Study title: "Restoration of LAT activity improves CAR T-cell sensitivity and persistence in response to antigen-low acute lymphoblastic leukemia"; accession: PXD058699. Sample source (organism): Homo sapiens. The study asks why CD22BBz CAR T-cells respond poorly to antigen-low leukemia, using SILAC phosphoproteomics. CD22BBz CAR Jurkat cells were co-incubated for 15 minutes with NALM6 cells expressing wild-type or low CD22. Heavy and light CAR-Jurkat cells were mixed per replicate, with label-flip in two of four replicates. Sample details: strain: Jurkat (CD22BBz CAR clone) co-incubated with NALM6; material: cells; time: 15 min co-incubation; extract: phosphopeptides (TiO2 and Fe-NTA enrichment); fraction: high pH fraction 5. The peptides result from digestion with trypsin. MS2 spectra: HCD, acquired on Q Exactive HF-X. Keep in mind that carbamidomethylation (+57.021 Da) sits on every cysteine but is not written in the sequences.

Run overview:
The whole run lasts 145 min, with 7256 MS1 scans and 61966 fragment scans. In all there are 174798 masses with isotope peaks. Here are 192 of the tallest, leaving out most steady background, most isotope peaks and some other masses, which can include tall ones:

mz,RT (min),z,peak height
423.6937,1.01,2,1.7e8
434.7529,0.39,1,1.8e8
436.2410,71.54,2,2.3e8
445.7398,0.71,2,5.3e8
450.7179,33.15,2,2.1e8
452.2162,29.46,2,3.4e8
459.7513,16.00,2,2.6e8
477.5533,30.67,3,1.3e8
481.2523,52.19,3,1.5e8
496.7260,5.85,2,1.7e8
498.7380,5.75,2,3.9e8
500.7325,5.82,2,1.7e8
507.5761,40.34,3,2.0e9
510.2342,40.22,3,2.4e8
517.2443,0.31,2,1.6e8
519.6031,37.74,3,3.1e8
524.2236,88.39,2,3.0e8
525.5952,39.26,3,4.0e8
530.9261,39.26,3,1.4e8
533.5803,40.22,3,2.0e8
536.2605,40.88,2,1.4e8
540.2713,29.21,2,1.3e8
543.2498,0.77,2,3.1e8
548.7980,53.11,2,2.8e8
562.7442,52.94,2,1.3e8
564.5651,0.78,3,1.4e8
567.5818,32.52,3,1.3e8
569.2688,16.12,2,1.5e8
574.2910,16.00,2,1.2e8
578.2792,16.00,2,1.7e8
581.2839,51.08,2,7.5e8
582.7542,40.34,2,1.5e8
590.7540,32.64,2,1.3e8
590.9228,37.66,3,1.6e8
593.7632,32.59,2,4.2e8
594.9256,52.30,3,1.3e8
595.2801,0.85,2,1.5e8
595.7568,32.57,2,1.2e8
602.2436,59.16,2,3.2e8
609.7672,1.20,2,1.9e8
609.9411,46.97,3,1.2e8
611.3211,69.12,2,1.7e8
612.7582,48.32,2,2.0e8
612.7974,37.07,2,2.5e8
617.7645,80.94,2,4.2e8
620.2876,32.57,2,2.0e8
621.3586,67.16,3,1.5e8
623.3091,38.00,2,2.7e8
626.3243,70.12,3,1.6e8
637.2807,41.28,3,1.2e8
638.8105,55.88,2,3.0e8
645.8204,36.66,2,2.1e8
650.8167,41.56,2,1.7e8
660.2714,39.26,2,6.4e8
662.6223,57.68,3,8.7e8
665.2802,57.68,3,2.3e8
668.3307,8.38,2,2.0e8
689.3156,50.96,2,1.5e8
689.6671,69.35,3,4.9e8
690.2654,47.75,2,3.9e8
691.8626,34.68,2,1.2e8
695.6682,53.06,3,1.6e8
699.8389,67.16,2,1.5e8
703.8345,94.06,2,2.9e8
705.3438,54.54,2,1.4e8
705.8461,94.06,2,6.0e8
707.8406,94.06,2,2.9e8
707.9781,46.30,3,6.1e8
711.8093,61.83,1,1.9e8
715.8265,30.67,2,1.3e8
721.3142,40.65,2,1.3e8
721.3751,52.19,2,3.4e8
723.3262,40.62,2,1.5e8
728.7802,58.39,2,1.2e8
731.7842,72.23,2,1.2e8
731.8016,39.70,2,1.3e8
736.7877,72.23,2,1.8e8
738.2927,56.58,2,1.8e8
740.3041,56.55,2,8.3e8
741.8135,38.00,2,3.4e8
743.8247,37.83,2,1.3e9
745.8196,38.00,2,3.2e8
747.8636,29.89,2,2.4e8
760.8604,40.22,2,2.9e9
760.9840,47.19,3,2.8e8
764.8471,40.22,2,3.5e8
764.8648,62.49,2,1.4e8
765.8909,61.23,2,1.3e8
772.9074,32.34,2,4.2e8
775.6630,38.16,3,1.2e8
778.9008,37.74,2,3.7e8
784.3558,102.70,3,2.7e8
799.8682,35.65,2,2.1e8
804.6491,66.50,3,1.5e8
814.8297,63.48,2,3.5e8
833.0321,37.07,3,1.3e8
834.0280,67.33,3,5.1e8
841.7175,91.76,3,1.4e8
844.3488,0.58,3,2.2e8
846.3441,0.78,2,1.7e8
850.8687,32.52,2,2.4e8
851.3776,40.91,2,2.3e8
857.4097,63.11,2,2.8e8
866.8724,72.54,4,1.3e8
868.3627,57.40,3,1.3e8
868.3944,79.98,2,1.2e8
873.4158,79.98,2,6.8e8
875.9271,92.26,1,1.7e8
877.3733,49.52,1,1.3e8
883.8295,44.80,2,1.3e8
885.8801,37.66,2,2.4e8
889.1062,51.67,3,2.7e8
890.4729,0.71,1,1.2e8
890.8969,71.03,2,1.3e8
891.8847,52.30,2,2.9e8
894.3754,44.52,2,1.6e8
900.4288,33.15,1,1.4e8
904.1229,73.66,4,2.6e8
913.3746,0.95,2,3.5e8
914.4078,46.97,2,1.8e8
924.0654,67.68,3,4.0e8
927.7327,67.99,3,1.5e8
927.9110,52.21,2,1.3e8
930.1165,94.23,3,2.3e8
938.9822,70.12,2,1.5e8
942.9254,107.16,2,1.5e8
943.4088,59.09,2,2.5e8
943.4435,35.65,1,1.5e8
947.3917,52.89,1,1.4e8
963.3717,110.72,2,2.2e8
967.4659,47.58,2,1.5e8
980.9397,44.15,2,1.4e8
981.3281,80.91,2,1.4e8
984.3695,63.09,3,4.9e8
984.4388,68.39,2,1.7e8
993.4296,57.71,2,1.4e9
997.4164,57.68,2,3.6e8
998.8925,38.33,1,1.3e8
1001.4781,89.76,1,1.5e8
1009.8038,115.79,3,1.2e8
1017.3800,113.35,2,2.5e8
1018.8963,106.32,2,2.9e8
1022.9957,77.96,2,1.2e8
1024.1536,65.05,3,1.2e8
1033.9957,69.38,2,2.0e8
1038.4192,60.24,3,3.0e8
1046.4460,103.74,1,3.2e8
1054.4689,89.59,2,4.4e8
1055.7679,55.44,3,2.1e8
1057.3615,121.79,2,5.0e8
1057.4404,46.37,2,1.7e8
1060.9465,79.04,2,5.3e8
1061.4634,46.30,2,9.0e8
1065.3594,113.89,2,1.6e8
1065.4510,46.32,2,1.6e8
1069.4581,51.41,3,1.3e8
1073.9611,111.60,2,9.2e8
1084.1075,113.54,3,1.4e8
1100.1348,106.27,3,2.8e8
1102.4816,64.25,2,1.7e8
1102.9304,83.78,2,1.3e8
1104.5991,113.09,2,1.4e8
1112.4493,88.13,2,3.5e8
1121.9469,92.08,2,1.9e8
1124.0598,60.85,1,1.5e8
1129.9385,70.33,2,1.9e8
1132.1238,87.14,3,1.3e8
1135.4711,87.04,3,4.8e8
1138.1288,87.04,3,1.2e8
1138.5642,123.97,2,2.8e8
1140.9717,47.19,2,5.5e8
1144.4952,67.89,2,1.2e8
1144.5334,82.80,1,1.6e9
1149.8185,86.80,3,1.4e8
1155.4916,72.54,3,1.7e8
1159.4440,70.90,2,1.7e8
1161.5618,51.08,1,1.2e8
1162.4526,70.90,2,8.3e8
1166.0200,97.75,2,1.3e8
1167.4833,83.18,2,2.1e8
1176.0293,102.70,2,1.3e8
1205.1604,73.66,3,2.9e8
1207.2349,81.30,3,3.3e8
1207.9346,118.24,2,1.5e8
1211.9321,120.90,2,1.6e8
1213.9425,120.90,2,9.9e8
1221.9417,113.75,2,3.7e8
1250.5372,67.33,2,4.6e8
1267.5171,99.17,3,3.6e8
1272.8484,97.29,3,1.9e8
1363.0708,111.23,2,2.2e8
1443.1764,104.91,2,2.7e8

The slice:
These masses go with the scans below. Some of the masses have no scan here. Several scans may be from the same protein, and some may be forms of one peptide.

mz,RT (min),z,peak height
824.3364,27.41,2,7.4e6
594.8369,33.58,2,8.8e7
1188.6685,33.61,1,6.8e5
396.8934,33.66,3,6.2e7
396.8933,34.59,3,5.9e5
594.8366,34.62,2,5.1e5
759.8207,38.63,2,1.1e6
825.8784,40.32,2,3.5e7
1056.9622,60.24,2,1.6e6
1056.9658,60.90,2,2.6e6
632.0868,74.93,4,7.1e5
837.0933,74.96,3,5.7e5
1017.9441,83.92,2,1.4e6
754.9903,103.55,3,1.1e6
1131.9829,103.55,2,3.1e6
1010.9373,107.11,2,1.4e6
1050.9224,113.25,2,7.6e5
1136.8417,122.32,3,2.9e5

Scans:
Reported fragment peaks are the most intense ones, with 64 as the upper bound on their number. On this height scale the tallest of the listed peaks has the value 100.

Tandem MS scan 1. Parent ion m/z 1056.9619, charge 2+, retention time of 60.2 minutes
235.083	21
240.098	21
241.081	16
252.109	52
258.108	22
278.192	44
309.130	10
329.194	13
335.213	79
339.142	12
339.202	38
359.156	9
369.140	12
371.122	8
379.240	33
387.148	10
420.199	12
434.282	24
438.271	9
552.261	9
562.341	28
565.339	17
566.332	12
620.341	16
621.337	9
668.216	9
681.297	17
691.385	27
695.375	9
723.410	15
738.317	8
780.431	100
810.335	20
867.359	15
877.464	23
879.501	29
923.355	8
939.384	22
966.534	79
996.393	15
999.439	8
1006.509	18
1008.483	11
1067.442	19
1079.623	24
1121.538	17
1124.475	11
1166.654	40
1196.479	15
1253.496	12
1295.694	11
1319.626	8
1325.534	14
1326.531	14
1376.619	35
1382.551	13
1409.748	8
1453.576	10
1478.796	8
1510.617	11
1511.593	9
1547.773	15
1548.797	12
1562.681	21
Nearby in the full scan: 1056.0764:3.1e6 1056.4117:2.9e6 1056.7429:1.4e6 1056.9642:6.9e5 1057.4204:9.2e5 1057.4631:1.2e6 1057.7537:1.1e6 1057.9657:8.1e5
Explained peaks:
278.19 → y(2)
379.24 → y(3)
565.34 → y(5)
723.41 → y(7)
780.43 → y(8)
879.50 → y(9)
966.53 → y(10)
1079.62 → y(11)
1166.65 → y(12)
1295.69 → y(13)
1409.75 → y(14)
258.11 → b(3)-H2O
359.16 → b(4)-H2O
Proposed peptide: TSSTCS[Phospho]NESLSVGGTSVTPR[Label:13C(6)] (confidence 35%); TSS[Phospho]TCSNESLSVGGTSVTPR[Label:13C(6)] (confidence 20%); TSST[Phospho]CSNESLSVGGTSVTPR[Label:13C(6)] (confidence 15%); TS[Phospho]STCSNESLSVGGTSVTPR[Label:13C(6)] (confidence 15%)
Source protein: TBC1 domain family member 4 (TBC1D4, O60343)

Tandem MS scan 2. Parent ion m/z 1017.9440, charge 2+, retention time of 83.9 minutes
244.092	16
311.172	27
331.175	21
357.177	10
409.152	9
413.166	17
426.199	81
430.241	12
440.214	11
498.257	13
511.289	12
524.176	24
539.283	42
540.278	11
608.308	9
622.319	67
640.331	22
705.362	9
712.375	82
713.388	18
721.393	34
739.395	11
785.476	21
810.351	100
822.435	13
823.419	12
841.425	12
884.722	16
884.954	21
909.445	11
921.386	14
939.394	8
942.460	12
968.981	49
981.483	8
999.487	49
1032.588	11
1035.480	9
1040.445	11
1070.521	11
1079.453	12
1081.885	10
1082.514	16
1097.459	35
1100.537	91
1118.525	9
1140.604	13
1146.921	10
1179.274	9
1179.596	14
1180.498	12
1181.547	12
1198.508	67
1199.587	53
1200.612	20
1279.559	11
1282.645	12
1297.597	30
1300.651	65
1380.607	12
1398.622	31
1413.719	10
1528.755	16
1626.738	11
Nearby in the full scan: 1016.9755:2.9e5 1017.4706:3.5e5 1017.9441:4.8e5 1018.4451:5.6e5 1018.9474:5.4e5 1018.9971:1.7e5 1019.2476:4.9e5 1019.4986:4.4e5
Explained peaks:
810.35 → y(7)
939.39 → y(8)
1040.45 → y(9)
1097.46 → y(10)
1198.51 → y(11)
1297.60 → y(12)
1398.62 → y(13)
1626.74 → y(15)
409.15 → b(3)
524.18 → b(4)
331.18 → y(3)-H3PO4
430.24 → y(4)-H3PO4
712.38 → y(7)-H3PO4
841.43 → y(8)-H3PO4
942.46 → y(9)-H3PO4
999.49 → y(10)-H3PO4
1100.54 → y(11)-H3PO4
1180.50 → y(11)-H2O
1199.59 → y(12)-H3PO4
1279.56 → y(12)-H2O
1300.65 → y(13)-H3PO4
1380.61 → y(13)-H2O
1413.72 → y(14)-H3PO4
1528.76 → y(15)-H3PO4
311.17 → b(3)-H3PO4
426.20 → b(4)-H3PO4
539.28 → b(5)-H3PO4
640.33 → b(6)-H3PO4
739.40 → b(7)-H3PO4
921.39 → b(8)-NH3
1079.45 → b(10)-NH3
244.09 → internal QD
357.18 → internal IQD
Proposed peptide: S[Phospho]IQDLTVTGTEPGQVSS[Phospho]R (confidence 55%); S[Phospho]IQDLTVTGTEPGQVS[Phospho]SR (confidence 40%)
Source protein: Mitogen-activated protein kinase kinase kinase 7 (MAP3K7, O43318)

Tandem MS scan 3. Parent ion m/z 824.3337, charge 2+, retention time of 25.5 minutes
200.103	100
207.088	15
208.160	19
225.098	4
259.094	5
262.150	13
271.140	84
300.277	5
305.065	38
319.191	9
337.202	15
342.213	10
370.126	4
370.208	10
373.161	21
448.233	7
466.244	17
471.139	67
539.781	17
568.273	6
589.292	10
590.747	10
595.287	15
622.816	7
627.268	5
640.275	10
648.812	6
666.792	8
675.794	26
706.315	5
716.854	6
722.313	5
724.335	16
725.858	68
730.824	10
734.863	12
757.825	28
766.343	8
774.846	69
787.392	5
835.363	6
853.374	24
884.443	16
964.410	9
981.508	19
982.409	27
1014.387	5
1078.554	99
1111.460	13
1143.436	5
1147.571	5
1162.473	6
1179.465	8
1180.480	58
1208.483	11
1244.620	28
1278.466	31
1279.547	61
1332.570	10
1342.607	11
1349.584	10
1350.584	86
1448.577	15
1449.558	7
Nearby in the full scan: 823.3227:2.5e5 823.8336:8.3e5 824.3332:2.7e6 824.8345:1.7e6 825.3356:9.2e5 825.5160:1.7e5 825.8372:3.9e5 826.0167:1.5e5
Explained peaks:
208.16 → y(2)
337.20 → y(3)
466.24 → y(4)
595.29 → y(5)
724.34 → y(6)
853.37 → y(7)
982.41 → y(8)
1111.46 → y(9)
1278.47 → y(10)
1448.58 → y(12)
200.10 → b(2)
271.14 → b(3)
370.21 → b(4)
319.19 → y(3)-H2O
448.23 → y(4)-H2O
706.32 → y(6)-H2O
835.36 → y(7)-H2O
964.41 → y(8)-H2O
1180.48 → y(10)-H3PO4
590.75 → y(10)-H3PO4^2
1279.55 → y(11)-H3PO4
640.28 → y(11)-H3PO4^2
1350.58 → y(12)-H3PO4
675.79 → y(12)-H3PO4^2
568.27 → b(6)-H3PO4
342.21 → a(4)
259.09 → internal EE
Proposed peptide: AQAVS[Phospho]EEEEEEEGK[Label:2H(4)] (confidence 99%)
Source protein: ATP-dependent RNA helicase DDX24 (DDX24, Q9GZR7)

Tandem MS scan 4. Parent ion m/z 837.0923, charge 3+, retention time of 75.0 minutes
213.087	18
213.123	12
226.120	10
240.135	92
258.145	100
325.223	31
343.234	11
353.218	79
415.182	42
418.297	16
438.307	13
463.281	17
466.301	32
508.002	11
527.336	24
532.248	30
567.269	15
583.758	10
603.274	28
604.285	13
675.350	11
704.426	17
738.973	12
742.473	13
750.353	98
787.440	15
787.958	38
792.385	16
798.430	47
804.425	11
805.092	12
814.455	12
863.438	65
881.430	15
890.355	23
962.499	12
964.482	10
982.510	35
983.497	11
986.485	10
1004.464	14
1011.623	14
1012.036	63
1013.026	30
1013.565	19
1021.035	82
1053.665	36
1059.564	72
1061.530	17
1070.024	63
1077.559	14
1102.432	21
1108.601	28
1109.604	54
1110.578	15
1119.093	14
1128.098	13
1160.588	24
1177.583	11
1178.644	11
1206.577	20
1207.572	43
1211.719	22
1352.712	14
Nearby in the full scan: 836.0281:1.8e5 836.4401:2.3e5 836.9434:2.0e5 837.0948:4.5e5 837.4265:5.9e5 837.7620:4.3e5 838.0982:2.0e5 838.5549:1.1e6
Explained peaks:
532.25 → y(5)
750.35 → y(7)
863.44 → y(8)
962.50 → y(9)
1059.56 → y(10)
1070.02 → y(19)^2
258.15 → b(3)
787.44 → b(7)
1110.58 → b(21)^2
1021.04 → y(19)-H3PO4^2
1077.56 → y(20)-H3PO4^2
1128.10 → y(21)-H3PO4^2
240.14 → b(3)-H2O
353.22 → b(4)-H2O
1352.71 → b(13)-H3PO4
1119.09 → b(22)-H3PO4^2
804.43 → precursor-H3PO4^3
Proposed peptide: GVTIPYRPKPSSS[Phospho]PVIFAGGQDR (confidence 70%); GVTIPYRPKPS[Phospho]SSPVIFAGGQDR (confidence 15%); GVTIPYRPKPSS[Phospho]SPVIFAGGQDR (confidence 15%)
Source protein: Poly(rC)-binding protein 2 (PCBP2, Q15366)

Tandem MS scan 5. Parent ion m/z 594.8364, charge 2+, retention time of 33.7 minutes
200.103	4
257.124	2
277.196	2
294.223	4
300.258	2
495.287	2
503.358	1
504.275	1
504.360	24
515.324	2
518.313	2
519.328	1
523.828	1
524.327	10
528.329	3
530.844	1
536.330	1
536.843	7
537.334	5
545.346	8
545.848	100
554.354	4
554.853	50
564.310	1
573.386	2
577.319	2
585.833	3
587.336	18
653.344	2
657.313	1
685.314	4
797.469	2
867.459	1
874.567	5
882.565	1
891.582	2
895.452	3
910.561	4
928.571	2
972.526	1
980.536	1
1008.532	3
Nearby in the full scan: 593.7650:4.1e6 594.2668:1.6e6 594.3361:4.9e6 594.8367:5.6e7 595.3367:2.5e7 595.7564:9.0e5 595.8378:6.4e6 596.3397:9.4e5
Explained peaks:
294.22 → y(2)
504.36 → y(4)
495.29 → y(8)^2
200.10 → b(2)
257.12 → b(3)
518.31 → b(5)
685.31 → b(6)
895.45 → b(8)
1008.53 → b(9)
277.20 → y(2)-NH3
573.39 → y(5)-H3PO4
653.34 → y(5)-H2O
587.34 → b(6)-H3PO4
797.47 → b(8)-H3PO4
910.56 → b(9)-H3PO4
657.31 → a(6)
867.46 → a(8)
980.54 → a(9)
545.85 → precursor-H3PO4^2
585.83 → precursor-H2O^2
Proposed peptide: AQGVR[Label:13C(6)]S[Phospho]PLLR[Label:13C(6)] (confidence 99%)
Source protein: TBC1 domain family member 4 (TBC1D4, O60343)

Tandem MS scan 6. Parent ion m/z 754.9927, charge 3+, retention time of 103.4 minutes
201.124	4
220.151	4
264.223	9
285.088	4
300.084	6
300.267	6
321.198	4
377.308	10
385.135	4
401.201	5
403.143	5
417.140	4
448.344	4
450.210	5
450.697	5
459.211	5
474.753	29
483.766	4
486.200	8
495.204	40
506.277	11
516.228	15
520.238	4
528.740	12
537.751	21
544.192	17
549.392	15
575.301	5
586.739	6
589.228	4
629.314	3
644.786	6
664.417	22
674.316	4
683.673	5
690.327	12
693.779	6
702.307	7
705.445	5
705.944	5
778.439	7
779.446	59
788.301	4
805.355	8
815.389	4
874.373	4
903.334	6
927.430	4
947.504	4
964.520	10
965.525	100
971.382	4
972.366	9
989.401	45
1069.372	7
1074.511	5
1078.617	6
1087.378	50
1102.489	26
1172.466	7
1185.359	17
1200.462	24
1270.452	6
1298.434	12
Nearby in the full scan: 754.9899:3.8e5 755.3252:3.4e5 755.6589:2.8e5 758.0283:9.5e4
Explained peaks:
264.22 → y(2)
377.31 → y(3)
448.34 → y(4)
549.39 → y(5)
664.42 → y(6)
779.45 → y(7)
965.53 → y(8)
1078.62 → y(9)
220.15 → b(2)
321.20 → b(3)
506.28 → b(5)
788.30 → b(7)
903.33 → b(8)
1185.36 → b(10)
1298.43 → b(11)
947.50 → y(8)-H2O
474.75 → y(8)-NH3^2
575.30 → b(6)-H3PO4
690.33 → b(7)-H3PO4
805.36 → b(8)-H3PO4
972.37 → b(9)-H3PO4
1087.38 → b(10)-H3PO4
544.19 → b(10)-H3PO4^2
1200.46 → b(11)-H3PO4
693.78 → b(12)-H3PO4^2
1270.45 → a(11)
401.20 → internal DTAL
417.14 → internal WDD
Proposed peptide: R[Label:13C(6)]GTGQS[Phospho]DDS[Phospho]DIWDDTALIK[Label:2H(4)] (confidence 99%)
Source protein: Survival motor neuron protein (SMN1, Q16637)

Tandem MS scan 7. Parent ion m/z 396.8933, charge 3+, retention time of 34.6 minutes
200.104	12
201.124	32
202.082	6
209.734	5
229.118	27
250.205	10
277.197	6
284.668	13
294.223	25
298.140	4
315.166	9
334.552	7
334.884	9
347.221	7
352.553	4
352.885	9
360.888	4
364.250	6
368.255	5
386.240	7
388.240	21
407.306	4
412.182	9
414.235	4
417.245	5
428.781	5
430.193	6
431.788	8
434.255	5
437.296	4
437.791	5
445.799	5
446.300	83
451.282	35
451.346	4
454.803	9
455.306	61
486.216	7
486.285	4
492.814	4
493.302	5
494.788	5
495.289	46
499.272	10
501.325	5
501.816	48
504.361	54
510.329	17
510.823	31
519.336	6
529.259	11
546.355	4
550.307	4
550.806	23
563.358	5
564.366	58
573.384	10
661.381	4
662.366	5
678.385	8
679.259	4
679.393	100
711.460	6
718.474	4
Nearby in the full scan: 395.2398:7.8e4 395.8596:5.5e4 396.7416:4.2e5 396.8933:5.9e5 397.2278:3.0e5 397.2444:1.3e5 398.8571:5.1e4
The same neutral mass as scan 5, in a different charge state. Recurring here: scan 5's b(2), y(2), y(4) and y(8)^2.
Explained peaks:
294.22 → y(2)
407.31 → y(3)
504.36 → y(4)
417.25 → y(6)^2
495.29 → y(8)^2
200.10 → b(2)
277.20 → y(2)-NH3
573.38 → y(5)-H3PO4
368.26 → y(6)-H3PO4^2
446.30 → y(8)-H3PO4^2
486.29 → y(8)-H2O^2
510.33 → y(9)-H3PO4^2
550.81 → y(9)-NH3^2
486.22 → internal GVR[Label:13C(6)]S[Phospho]
Proposed peptide: AQGVR[Label:13C(6)]S[Phospho]PLLR[Label:13C(6)] (confidence 99%)
Source protein: TBC1 domain family member 4 (TBC1D4, O60343)

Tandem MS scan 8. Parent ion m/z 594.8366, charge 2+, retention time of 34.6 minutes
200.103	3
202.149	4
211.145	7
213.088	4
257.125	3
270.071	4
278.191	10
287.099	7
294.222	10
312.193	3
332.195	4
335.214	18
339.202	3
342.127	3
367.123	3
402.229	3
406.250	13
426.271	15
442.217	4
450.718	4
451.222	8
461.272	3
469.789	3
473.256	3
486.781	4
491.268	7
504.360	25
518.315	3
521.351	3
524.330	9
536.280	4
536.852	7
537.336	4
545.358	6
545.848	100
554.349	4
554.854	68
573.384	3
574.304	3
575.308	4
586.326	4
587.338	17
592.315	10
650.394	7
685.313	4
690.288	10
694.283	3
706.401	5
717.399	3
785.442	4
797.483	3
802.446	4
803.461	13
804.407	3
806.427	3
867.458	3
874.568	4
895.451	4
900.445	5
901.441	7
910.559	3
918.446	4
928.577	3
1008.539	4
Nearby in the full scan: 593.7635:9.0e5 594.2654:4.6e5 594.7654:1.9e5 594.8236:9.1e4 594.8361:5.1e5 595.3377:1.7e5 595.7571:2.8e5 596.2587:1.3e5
Same precursor as scan 5. The peaks in common include that scan's b(2), b(3), b(5), b(6), b(8), b(9), y(2) and y(4).
Explained peaks:
294.22 → y(2)
504.36 → y(4)
200.10 → b(2)
257.13 → b(3)
518.32 → b(5)
685.31 → b(6)
895.45 → b(8)
1008.54 → b(9)
573.38 → y(5)-H3PO4
486.78 → y(8)-NH3^2
587.34 → b(6)-H3PO4
910.56 → b(9)-H3PO4
867.46 → a(8)
545.85 → precursor-H3PO4^2
586.33 → precursor-NH3^2
Proposed peptide: AQGVR[Label:13C(6)]S[Phospho]PLLR[Label:13C(6)] (confidence 99%)
Source protein: TBC1 domain family member 4 (TBC1D4, O60343)

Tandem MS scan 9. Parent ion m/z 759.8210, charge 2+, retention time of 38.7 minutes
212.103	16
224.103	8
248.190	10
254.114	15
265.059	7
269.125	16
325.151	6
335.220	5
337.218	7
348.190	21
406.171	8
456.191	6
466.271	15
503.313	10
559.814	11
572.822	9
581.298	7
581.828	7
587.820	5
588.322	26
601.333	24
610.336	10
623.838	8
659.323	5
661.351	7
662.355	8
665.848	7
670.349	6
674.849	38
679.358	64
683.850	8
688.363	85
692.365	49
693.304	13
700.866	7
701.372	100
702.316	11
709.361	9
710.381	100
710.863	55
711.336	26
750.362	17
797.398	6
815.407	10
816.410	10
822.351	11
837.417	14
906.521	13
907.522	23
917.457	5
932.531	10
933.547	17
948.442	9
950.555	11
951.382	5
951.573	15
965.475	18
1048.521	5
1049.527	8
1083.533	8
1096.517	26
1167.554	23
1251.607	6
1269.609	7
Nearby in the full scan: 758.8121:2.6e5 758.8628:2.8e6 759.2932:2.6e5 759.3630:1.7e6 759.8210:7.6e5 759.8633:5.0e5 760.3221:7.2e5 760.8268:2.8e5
Explained peaks:
466.27 → y(4)
581.30 → y(5)
709.36 → y(6)
837.42 → y(7)
965.48 → y(8)
1096.52 → y(9)
1167.55 → y(10)
265.06 → b(2)
948.44 → y(8)-NH3
254.11 → b(3)-H3PO4
325.15 → b(4)-H3PO4
456.19 → b(5)-H3PO4
Proposed peptide: S[Phospho]PSAMQQQDGLDR[Label:13C(6)] (confidence 85%)
Source protein: TBC1 domain family member 4 (TBC1D4, O60343)

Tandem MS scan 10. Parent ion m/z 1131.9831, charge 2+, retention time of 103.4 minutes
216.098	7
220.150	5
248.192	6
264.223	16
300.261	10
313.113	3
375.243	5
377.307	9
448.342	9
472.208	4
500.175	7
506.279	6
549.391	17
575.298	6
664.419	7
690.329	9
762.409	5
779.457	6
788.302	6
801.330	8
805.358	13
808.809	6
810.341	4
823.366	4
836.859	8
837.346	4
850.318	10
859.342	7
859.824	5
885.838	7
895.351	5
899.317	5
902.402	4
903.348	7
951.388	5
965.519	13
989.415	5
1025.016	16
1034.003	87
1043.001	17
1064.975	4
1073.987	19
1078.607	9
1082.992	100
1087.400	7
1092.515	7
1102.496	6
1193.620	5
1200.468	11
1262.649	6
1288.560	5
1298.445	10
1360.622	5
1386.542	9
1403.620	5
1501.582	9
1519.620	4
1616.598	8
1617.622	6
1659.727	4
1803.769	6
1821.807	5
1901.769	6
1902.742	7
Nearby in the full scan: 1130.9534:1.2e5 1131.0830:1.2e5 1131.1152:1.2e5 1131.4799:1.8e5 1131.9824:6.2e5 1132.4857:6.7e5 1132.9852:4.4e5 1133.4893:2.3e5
The same neutral mass as scan 6, at another charge and at about the same time. Shared peaks include that scan's y(2), y(3), y(4), y(5), y(6), y(7), y(8) and y(9).
Explained peaks:
264.22 → y(2)
377.31 → y(3)
448.34 → y(4)
549.39 → y(5)
664.42 → y(6)
779.46 → y(7)
965.52 → y(8)
1078.61 → y(9)
1193.62 → y(10)
1360.62 → y(11)
220.15 → b(2)
506.28 → b(5)
788.30 → b(7)
903.35 → b(8)
1298.45 → b(11)
762.41 → y(7)-NH3
1262.65 → y(11)-H3PO4
1659.73 → y(14)-H3PO4
575.30 → b(6)-H3PO4
690.33 → b(7)-H3PO4
805.36 → b(8)-H3PO4
1200.47 → b(11)-H3PO4
1386.54 → b(12)-H3PO4
1501.58 → b(13)-H3PO4
1616.60 → b(14)-H3PO4
808.81 → b(14)-H3PO4^2
859.34 → b(15)-H3PO4^2
899.32 → b(15)-H2O^2
1901.77 → b(17)-H3PO4
951.39 → b(17)-H3PO4^2
1082.99 → precursor-H3PO4^2
216.10 → internal GTG
Proposed peptide: R[Label:13C(6)]GTGQS[Phospho]DDS[Phospho]DIWDDTALIK[Label:2H(4)] (confidence 98%)
Source protein: Survival motor neuron protein (SMN1, Q16637)

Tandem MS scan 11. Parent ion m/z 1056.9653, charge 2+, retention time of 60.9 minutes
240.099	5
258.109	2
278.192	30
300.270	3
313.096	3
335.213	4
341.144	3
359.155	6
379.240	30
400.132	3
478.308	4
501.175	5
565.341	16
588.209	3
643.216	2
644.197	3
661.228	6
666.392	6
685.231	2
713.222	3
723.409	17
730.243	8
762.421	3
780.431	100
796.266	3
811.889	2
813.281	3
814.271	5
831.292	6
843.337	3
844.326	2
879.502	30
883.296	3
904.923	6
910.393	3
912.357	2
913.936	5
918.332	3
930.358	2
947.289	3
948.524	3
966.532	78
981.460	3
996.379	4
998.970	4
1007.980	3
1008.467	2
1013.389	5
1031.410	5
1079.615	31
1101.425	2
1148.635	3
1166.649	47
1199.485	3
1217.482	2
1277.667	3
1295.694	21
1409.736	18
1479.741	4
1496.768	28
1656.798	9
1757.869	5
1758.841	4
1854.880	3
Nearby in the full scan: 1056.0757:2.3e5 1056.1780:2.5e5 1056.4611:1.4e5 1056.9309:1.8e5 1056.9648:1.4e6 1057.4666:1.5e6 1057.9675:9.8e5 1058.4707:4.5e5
Explained peaks:
278.19 → y(2)
379.24 → y(3)
478.31 → y(4)
565.34 → y(5)
666.39 → y(6)
723.41 → y(7)
780.43 → y(8)
879.50 → y(9)
966.53 → y(10)
1079.62 → y(11)
1166.65 → y(12)
1295.69 → y(13)
1409.74 → y(14)
1496.77 → y(15)
1656.80 → y(16)
947.29 → b(8)
762.42 → y(8)-H2O
948.52 → y(10)-H2O
1148.64 → y(12)-H2O
1479.74 → y(15)-NH3
913.94 → y(18)-H3PO4^2
258.11 → b(3)-H3PO4
359.16 → b(4)-H3PO4
1007.98 → precursor-H3PO4^2
Proposed peptide: TSS[Phospho]TCSNESLSVGGTSVTPR[Label:13C(6)] (confidence 70%); TS[Phospho]STCSNESLSVGGTSVTPR[Label:13C(6)] (confidence 15%); TSST[Phospho]CSNESLSVGGTSVTPR[Label:13C(6)] (confidence 10%)
Source protein: TBC1 domain family member 4 (TBC1D4, O60343)

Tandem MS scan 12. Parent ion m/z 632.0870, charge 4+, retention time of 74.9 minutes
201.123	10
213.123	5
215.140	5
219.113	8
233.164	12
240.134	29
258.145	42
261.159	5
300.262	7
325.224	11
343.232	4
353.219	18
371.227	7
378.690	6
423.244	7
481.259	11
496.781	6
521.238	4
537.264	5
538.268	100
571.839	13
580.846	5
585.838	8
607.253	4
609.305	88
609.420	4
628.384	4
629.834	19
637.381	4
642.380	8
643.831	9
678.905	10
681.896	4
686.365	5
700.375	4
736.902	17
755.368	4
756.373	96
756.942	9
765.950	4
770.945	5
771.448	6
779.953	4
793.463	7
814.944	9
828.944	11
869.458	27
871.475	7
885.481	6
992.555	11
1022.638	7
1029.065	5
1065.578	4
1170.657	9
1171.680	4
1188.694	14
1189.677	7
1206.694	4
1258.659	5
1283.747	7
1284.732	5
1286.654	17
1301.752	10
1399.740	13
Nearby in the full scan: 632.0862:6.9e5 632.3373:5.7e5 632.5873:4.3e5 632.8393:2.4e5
Explained peaks:
538.27 → y(5)
609.31 → y(6)
756.37 → y(7)
378.69 → y(7)^2
869.46 → y(8)
1065.58 → y(10)
258.15 → b(3)
371.23 → b(4)
793.46 → b(7)
1022.64 → b(9)
828.94 → b(15)^2
885.48 → b(16)^2
521.24 → y(5)-NH3
1029.07 → y(19)-H3PO4^2
240.13 → b(3)-H2O
353.22 → b(4)-H2O
681.90 → b(13)-H3PO4^2
779.95 → b(15)-H3PO4^2
343.23 → a(4)
201.12 → internal VT
215.14 → internal TI
219.11 → internal FA
233.16 → internal IF-CO
261.16 → internal IF
423.24 → internal PYR[Label:13C(6)]
Proposed peptide: GVTIPYR[Label:13C(6)]PK[Label:2H(4)]PSSS[Phospho]PVIFAGGQDR[Label:13C(6)] (confidence 55%); GVTIPYR[Label:13C(6)]PK[Label:2H(4)]PS[Phospho]SSPVIFAGGQDR[Label:13C(6)] (confidence 15%); GVTIPYR[Label:13C(6)]PK[Label:2H(4)]PSS[Phospho]SPVIFAGGQDR[Label:13C(6)] (confidence 15%)
Source protein: Poly(rC)-binding protein 2 (PCBP2, Q15366)

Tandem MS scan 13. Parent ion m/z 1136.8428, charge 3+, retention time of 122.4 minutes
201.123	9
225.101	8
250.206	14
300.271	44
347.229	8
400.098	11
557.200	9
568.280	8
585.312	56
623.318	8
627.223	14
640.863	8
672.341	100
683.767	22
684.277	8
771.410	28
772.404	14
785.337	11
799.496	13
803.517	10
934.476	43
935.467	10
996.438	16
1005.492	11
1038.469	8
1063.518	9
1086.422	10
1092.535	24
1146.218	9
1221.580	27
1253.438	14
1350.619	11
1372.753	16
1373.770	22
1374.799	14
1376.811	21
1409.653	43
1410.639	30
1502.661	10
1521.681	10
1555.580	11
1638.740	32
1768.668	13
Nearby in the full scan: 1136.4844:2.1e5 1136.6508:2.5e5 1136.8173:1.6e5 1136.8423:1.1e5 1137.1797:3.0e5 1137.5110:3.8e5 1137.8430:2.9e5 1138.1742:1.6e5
Explained peaks:
585.31 → y(5)
672.34 → y(6)
771.41 → y(7)
934.48 → y(8)
1005.49 → y(9)
1092.54 → y(10)
1221.58 → y(11)
1409.65 → y(13)
1638.74 → y(15)
400.10 → b(3)
568.28 → y(5)-NH3
1086.42 → b(10)-H3PO4
1253.44 → b(11)-H2O
201.12 → internal SL
Proposed peptide: AM[Oxidation]T[Phospho]PEQEETASLLSSVTQGMESAYVSPSGYR[Label:13C(6)] (confidence 85%)
Source protein: Rab GTPase-binding effector protein 1 (RABEP1, Q15276)

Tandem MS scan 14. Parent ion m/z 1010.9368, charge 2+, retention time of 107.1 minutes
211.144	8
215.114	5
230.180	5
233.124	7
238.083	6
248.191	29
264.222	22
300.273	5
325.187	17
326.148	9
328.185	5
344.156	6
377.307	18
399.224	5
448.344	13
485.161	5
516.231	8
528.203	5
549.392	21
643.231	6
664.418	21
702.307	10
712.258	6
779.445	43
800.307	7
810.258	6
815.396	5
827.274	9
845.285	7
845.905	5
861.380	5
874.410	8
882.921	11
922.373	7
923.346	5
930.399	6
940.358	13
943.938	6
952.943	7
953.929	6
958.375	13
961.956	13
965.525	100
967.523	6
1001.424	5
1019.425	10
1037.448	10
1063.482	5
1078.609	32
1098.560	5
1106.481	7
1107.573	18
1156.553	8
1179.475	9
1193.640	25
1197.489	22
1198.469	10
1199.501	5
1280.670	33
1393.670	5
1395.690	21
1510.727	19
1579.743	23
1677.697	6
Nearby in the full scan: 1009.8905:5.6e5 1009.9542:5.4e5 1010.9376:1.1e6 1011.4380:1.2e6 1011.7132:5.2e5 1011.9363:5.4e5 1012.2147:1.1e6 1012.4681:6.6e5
Relative to scan 10, this peptide measures about 242.09 Da lighter. Recurring here: that scan's y(3), y(4), y(5), y(6), y(7), y(8), y(9) and y(10).
Explained peaks:
264.22 → y(2)
377.31 → y(3)
448.34 → y(4)
549.39 → y(5)
664.42 → y(6)
779.45 → y(7)
965.53 → y(8)
1078.61 → y(9)
1193.64 → y(10)
1280.67 → y(11)
1395.69 → y(12)
1510.73 → y(13)
344.16 → b(4)
1579.74 → y(14)-H3PO4
882.92 → y(16)-H3PO4^2
326.15 → b(4)-H2O
528.20 → b(6)-H3PO4
643.23 → b(7)-H3PO4
845.29 → b(9)-H3PO4
958.38 → b(10)-H3PO4
961.96 → precursor-H3PO4^2
Proposed peptide: GTGQS[Phospho]DDSDIWDDTALIK[Label:2H(4)] (confidence 98%)
Source protein: Survival motor neuron protein (SMN1, Q16637)

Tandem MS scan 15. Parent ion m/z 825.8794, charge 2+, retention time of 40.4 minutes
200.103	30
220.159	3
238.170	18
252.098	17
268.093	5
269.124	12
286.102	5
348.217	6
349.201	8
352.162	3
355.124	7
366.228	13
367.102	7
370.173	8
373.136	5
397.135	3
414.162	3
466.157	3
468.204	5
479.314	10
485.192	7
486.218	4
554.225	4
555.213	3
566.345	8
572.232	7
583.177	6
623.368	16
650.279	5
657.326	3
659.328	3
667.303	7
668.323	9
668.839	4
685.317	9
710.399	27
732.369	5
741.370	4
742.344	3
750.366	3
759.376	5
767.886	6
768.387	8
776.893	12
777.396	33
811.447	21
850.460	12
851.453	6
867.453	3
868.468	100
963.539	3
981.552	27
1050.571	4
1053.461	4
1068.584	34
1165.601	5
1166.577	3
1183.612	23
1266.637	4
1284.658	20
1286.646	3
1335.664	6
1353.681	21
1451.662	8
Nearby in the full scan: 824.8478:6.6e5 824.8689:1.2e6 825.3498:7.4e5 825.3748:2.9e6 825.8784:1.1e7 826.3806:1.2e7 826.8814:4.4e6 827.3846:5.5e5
Explained peaks:
238.17 → y(2)
366.23 → y(3)
479.31 → y(4)
566.35 → y(5)
623.37 → y(6)
710.40 → y(7)
811.45 → y(8)
868.47 → y(9)
981.55 → y(10)
1068.58 → y(11)
1183.61 → y(12)
1284.66 → y(13)
1451.66 → y(14)
200.10 → b(2)
367.10 → b(3)
583.18 → b(5)
220.16 → y(2)-H2O
348.22 → y(3)-H2O
349.20 → y(3)-NH3
850.46 → y(9)-H2O
963.54 → y(10)-H2O
1050.57 → y(11)-H2O
1165.60 → y(12)-H2O
1166.58 → y(12)-NH3
1266.64 → y(13)-H2O
1353.68 → y(14)-H3PO4
741.37 → y(15)-H3PO4^2
269.12 → b(3)-H3PO4
370.17 → b(4)-H3PO4
572.23 → b(6)-H3PO4
685.32 → b(7)-H3PO4
742.34 → b(8)-H3PO4
776.89 → precursor-H3PO4^2
Proposed peptide: AQS[Phospho]TDSLGTSGSLQSK[Label:2H(4)] (confidence 99%)
Source protein: Rab GTPase-binding effector protein 1 (RABEP1, Q15276)

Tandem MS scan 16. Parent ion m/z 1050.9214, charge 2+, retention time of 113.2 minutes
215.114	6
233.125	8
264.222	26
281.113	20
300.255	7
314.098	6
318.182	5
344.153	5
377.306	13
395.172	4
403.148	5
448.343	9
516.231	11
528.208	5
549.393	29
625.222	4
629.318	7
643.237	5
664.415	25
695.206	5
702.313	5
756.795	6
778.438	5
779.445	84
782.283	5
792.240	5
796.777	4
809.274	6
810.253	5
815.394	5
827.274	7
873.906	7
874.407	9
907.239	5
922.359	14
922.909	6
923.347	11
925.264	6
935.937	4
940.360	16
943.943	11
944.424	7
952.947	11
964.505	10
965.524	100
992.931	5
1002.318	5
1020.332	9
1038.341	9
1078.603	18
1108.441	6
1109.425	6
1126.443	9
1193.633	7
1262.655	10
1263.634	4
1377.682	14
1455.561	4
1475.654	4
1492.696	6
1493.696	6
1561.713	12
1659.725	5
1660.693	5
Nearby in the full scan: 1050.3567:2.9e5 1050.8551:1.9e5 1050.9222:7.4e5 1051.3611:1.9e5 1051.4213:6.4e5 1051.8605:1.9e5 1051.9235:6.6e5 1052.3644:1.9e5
Compared with scan 14, this peptide measures about 79.97 Da heavier. Recurring here: scan 14's y(3), y(4), y(5), y(6), y(7), y(8), y(9) and y(10). Moved by the same mass: scan 14's y(12) to 1475.65.
Explained peaks:
264.22 → y(2)
377.31 → y(3)
448.34 → y(4)
549.39 → y(5)
664.42 → y(6)
779.45 → y(7)
965.52 → y(8)
1078.60 → y(9)
1193.63 → y(10)
1475.65 → y(12)
344.15 → b(4)
1262.66 → y(11)-H3PO4
1377.68 → y(12)-H3PO4
1492.70 → y(13)-H3PO4
1659.73 → y(14)-H3PO4
922.91 → y(16)-H3PO4^2
528.21 → b(6)-H3PO4
643.24 → b(7)-H3PO4
925.26 → b(9)-H3PO4
1038.34 → b(10)-H3PO4
403.15 → internal DDTA
1493.70 → y(13)-H3PO4 13C
Proposed peptide: GTGQS[Phospho]DDS[Phospho]DIWDDTALIK[Label:2H(4)] (confidence 95%)
Source protein: Survival motor neuron protein (SMN1, Q16637)

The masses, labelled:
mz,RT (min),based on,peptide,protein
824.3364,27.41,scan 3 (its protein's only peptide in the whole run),AQAVS[Phospho]EEEEEEEGK[Label:2H(4)],DDX24 (rests on one peptide)
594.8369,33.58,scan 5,AQGVR[Label:13C(6)]S[Phospho]PLLR[Label:13C(6)],TBC1D4
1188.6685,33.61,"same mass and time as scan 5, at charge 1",AQGVR[Label:13C(6)]S[Phospho]PLLR[Label:13C(6)],TBC1D4
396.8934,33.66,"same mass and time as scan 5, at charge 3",AQGVR[Label:13C(6)]S[Phospho]PLLR[Label:13C(6)],TBC1D4
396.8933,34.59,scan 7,AQGVR[Label:13C(6)]S[Phospho]PLLR[Label:13C(6)],TBC1D4
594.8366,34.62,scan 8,AQGVR[Label:13C(6)]S[Phospho]PLLR[Label:13C(6)],TBC1D4
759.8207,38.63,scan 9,S[Phospho]PSAMQQQDGLDR[Label:13C(6)],TBC1D4
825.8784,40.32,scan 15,AQS[Phospho]TDSLGTSGSLQSK[Label:2H(4)],RABEP1
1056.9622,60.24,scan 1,TSSTCS[Phospho]NESLSVGGTSVTPR[Label:13C(6)] (site uncertain),TBC1D4
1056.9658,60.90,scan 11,TSS[Phospho]TCSNESLSVGGTSVTPR[Label:13C(6)] (site uncertain),TBC1D4
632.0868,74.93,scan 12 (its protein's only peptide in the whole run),GVTIPYR[Label:13C(6)]PK[Label:2H(4)]PSSS[Phospho]PVIFAGGQDR[Label:13C(6)] (site uncertain),PCBP2 (rests on one peptide)
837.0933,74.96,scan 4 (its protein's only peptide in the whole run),GVTIPYRPKPSSS[Phospho]PVIFAGGQDR (site uncertain),PCBP2 (rests on one peptide)
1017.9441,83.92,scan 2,S[Phospho]IQDLTVTGTEPGQVSS[Phospho]R (site uncertain),MAP3K7
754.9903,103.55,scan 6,R[Label:13C(6)]GTGQS[Phospho]DDS[Phospho]DIWDDTALIK[Label:2H(4)],SMN1
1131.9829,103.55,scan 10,R[Label:13C(6)]GTGQS[Phospho]DDS[Phospho]DIWDDTALIK[Label:2H(4)],SMN1
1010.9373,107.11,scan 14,GTGQS[Phospho]DDSDIWDDTALIK[Label:2H(4)],SMN1
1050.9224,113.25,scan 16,GTGQS[Phospho]DDS[Phospho]DIWDDTALIK[Label:2H(4)],SMN1
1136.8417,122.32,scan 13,AM[Oxidation]T[Phospho]PEQEETASLLSSVTQGMESAYVSPSGYR[Label:13C(6)],RABEP1

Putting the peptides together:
- Scans 1, 5, 7, 8, 9 and 11: 3 peptides of TBC1 domain family member 4 (TBC1D4, O60343). These scans cover residues 661-670, 749-768 and 787-799 of its 1298 residues.
- Scans 6, 10, 14 and 16: 2 peptides of Survival motor neuron protein (SMN1, Q16637). These scans cover residues 23-41 of its 294 residues.
- Scans 13 and 15: 2 peptides of Rab GTPase-binding effector protein 1 (RABEP1, Q15276). These scans cover residues 405-420 and 478-508 of its 862 residues.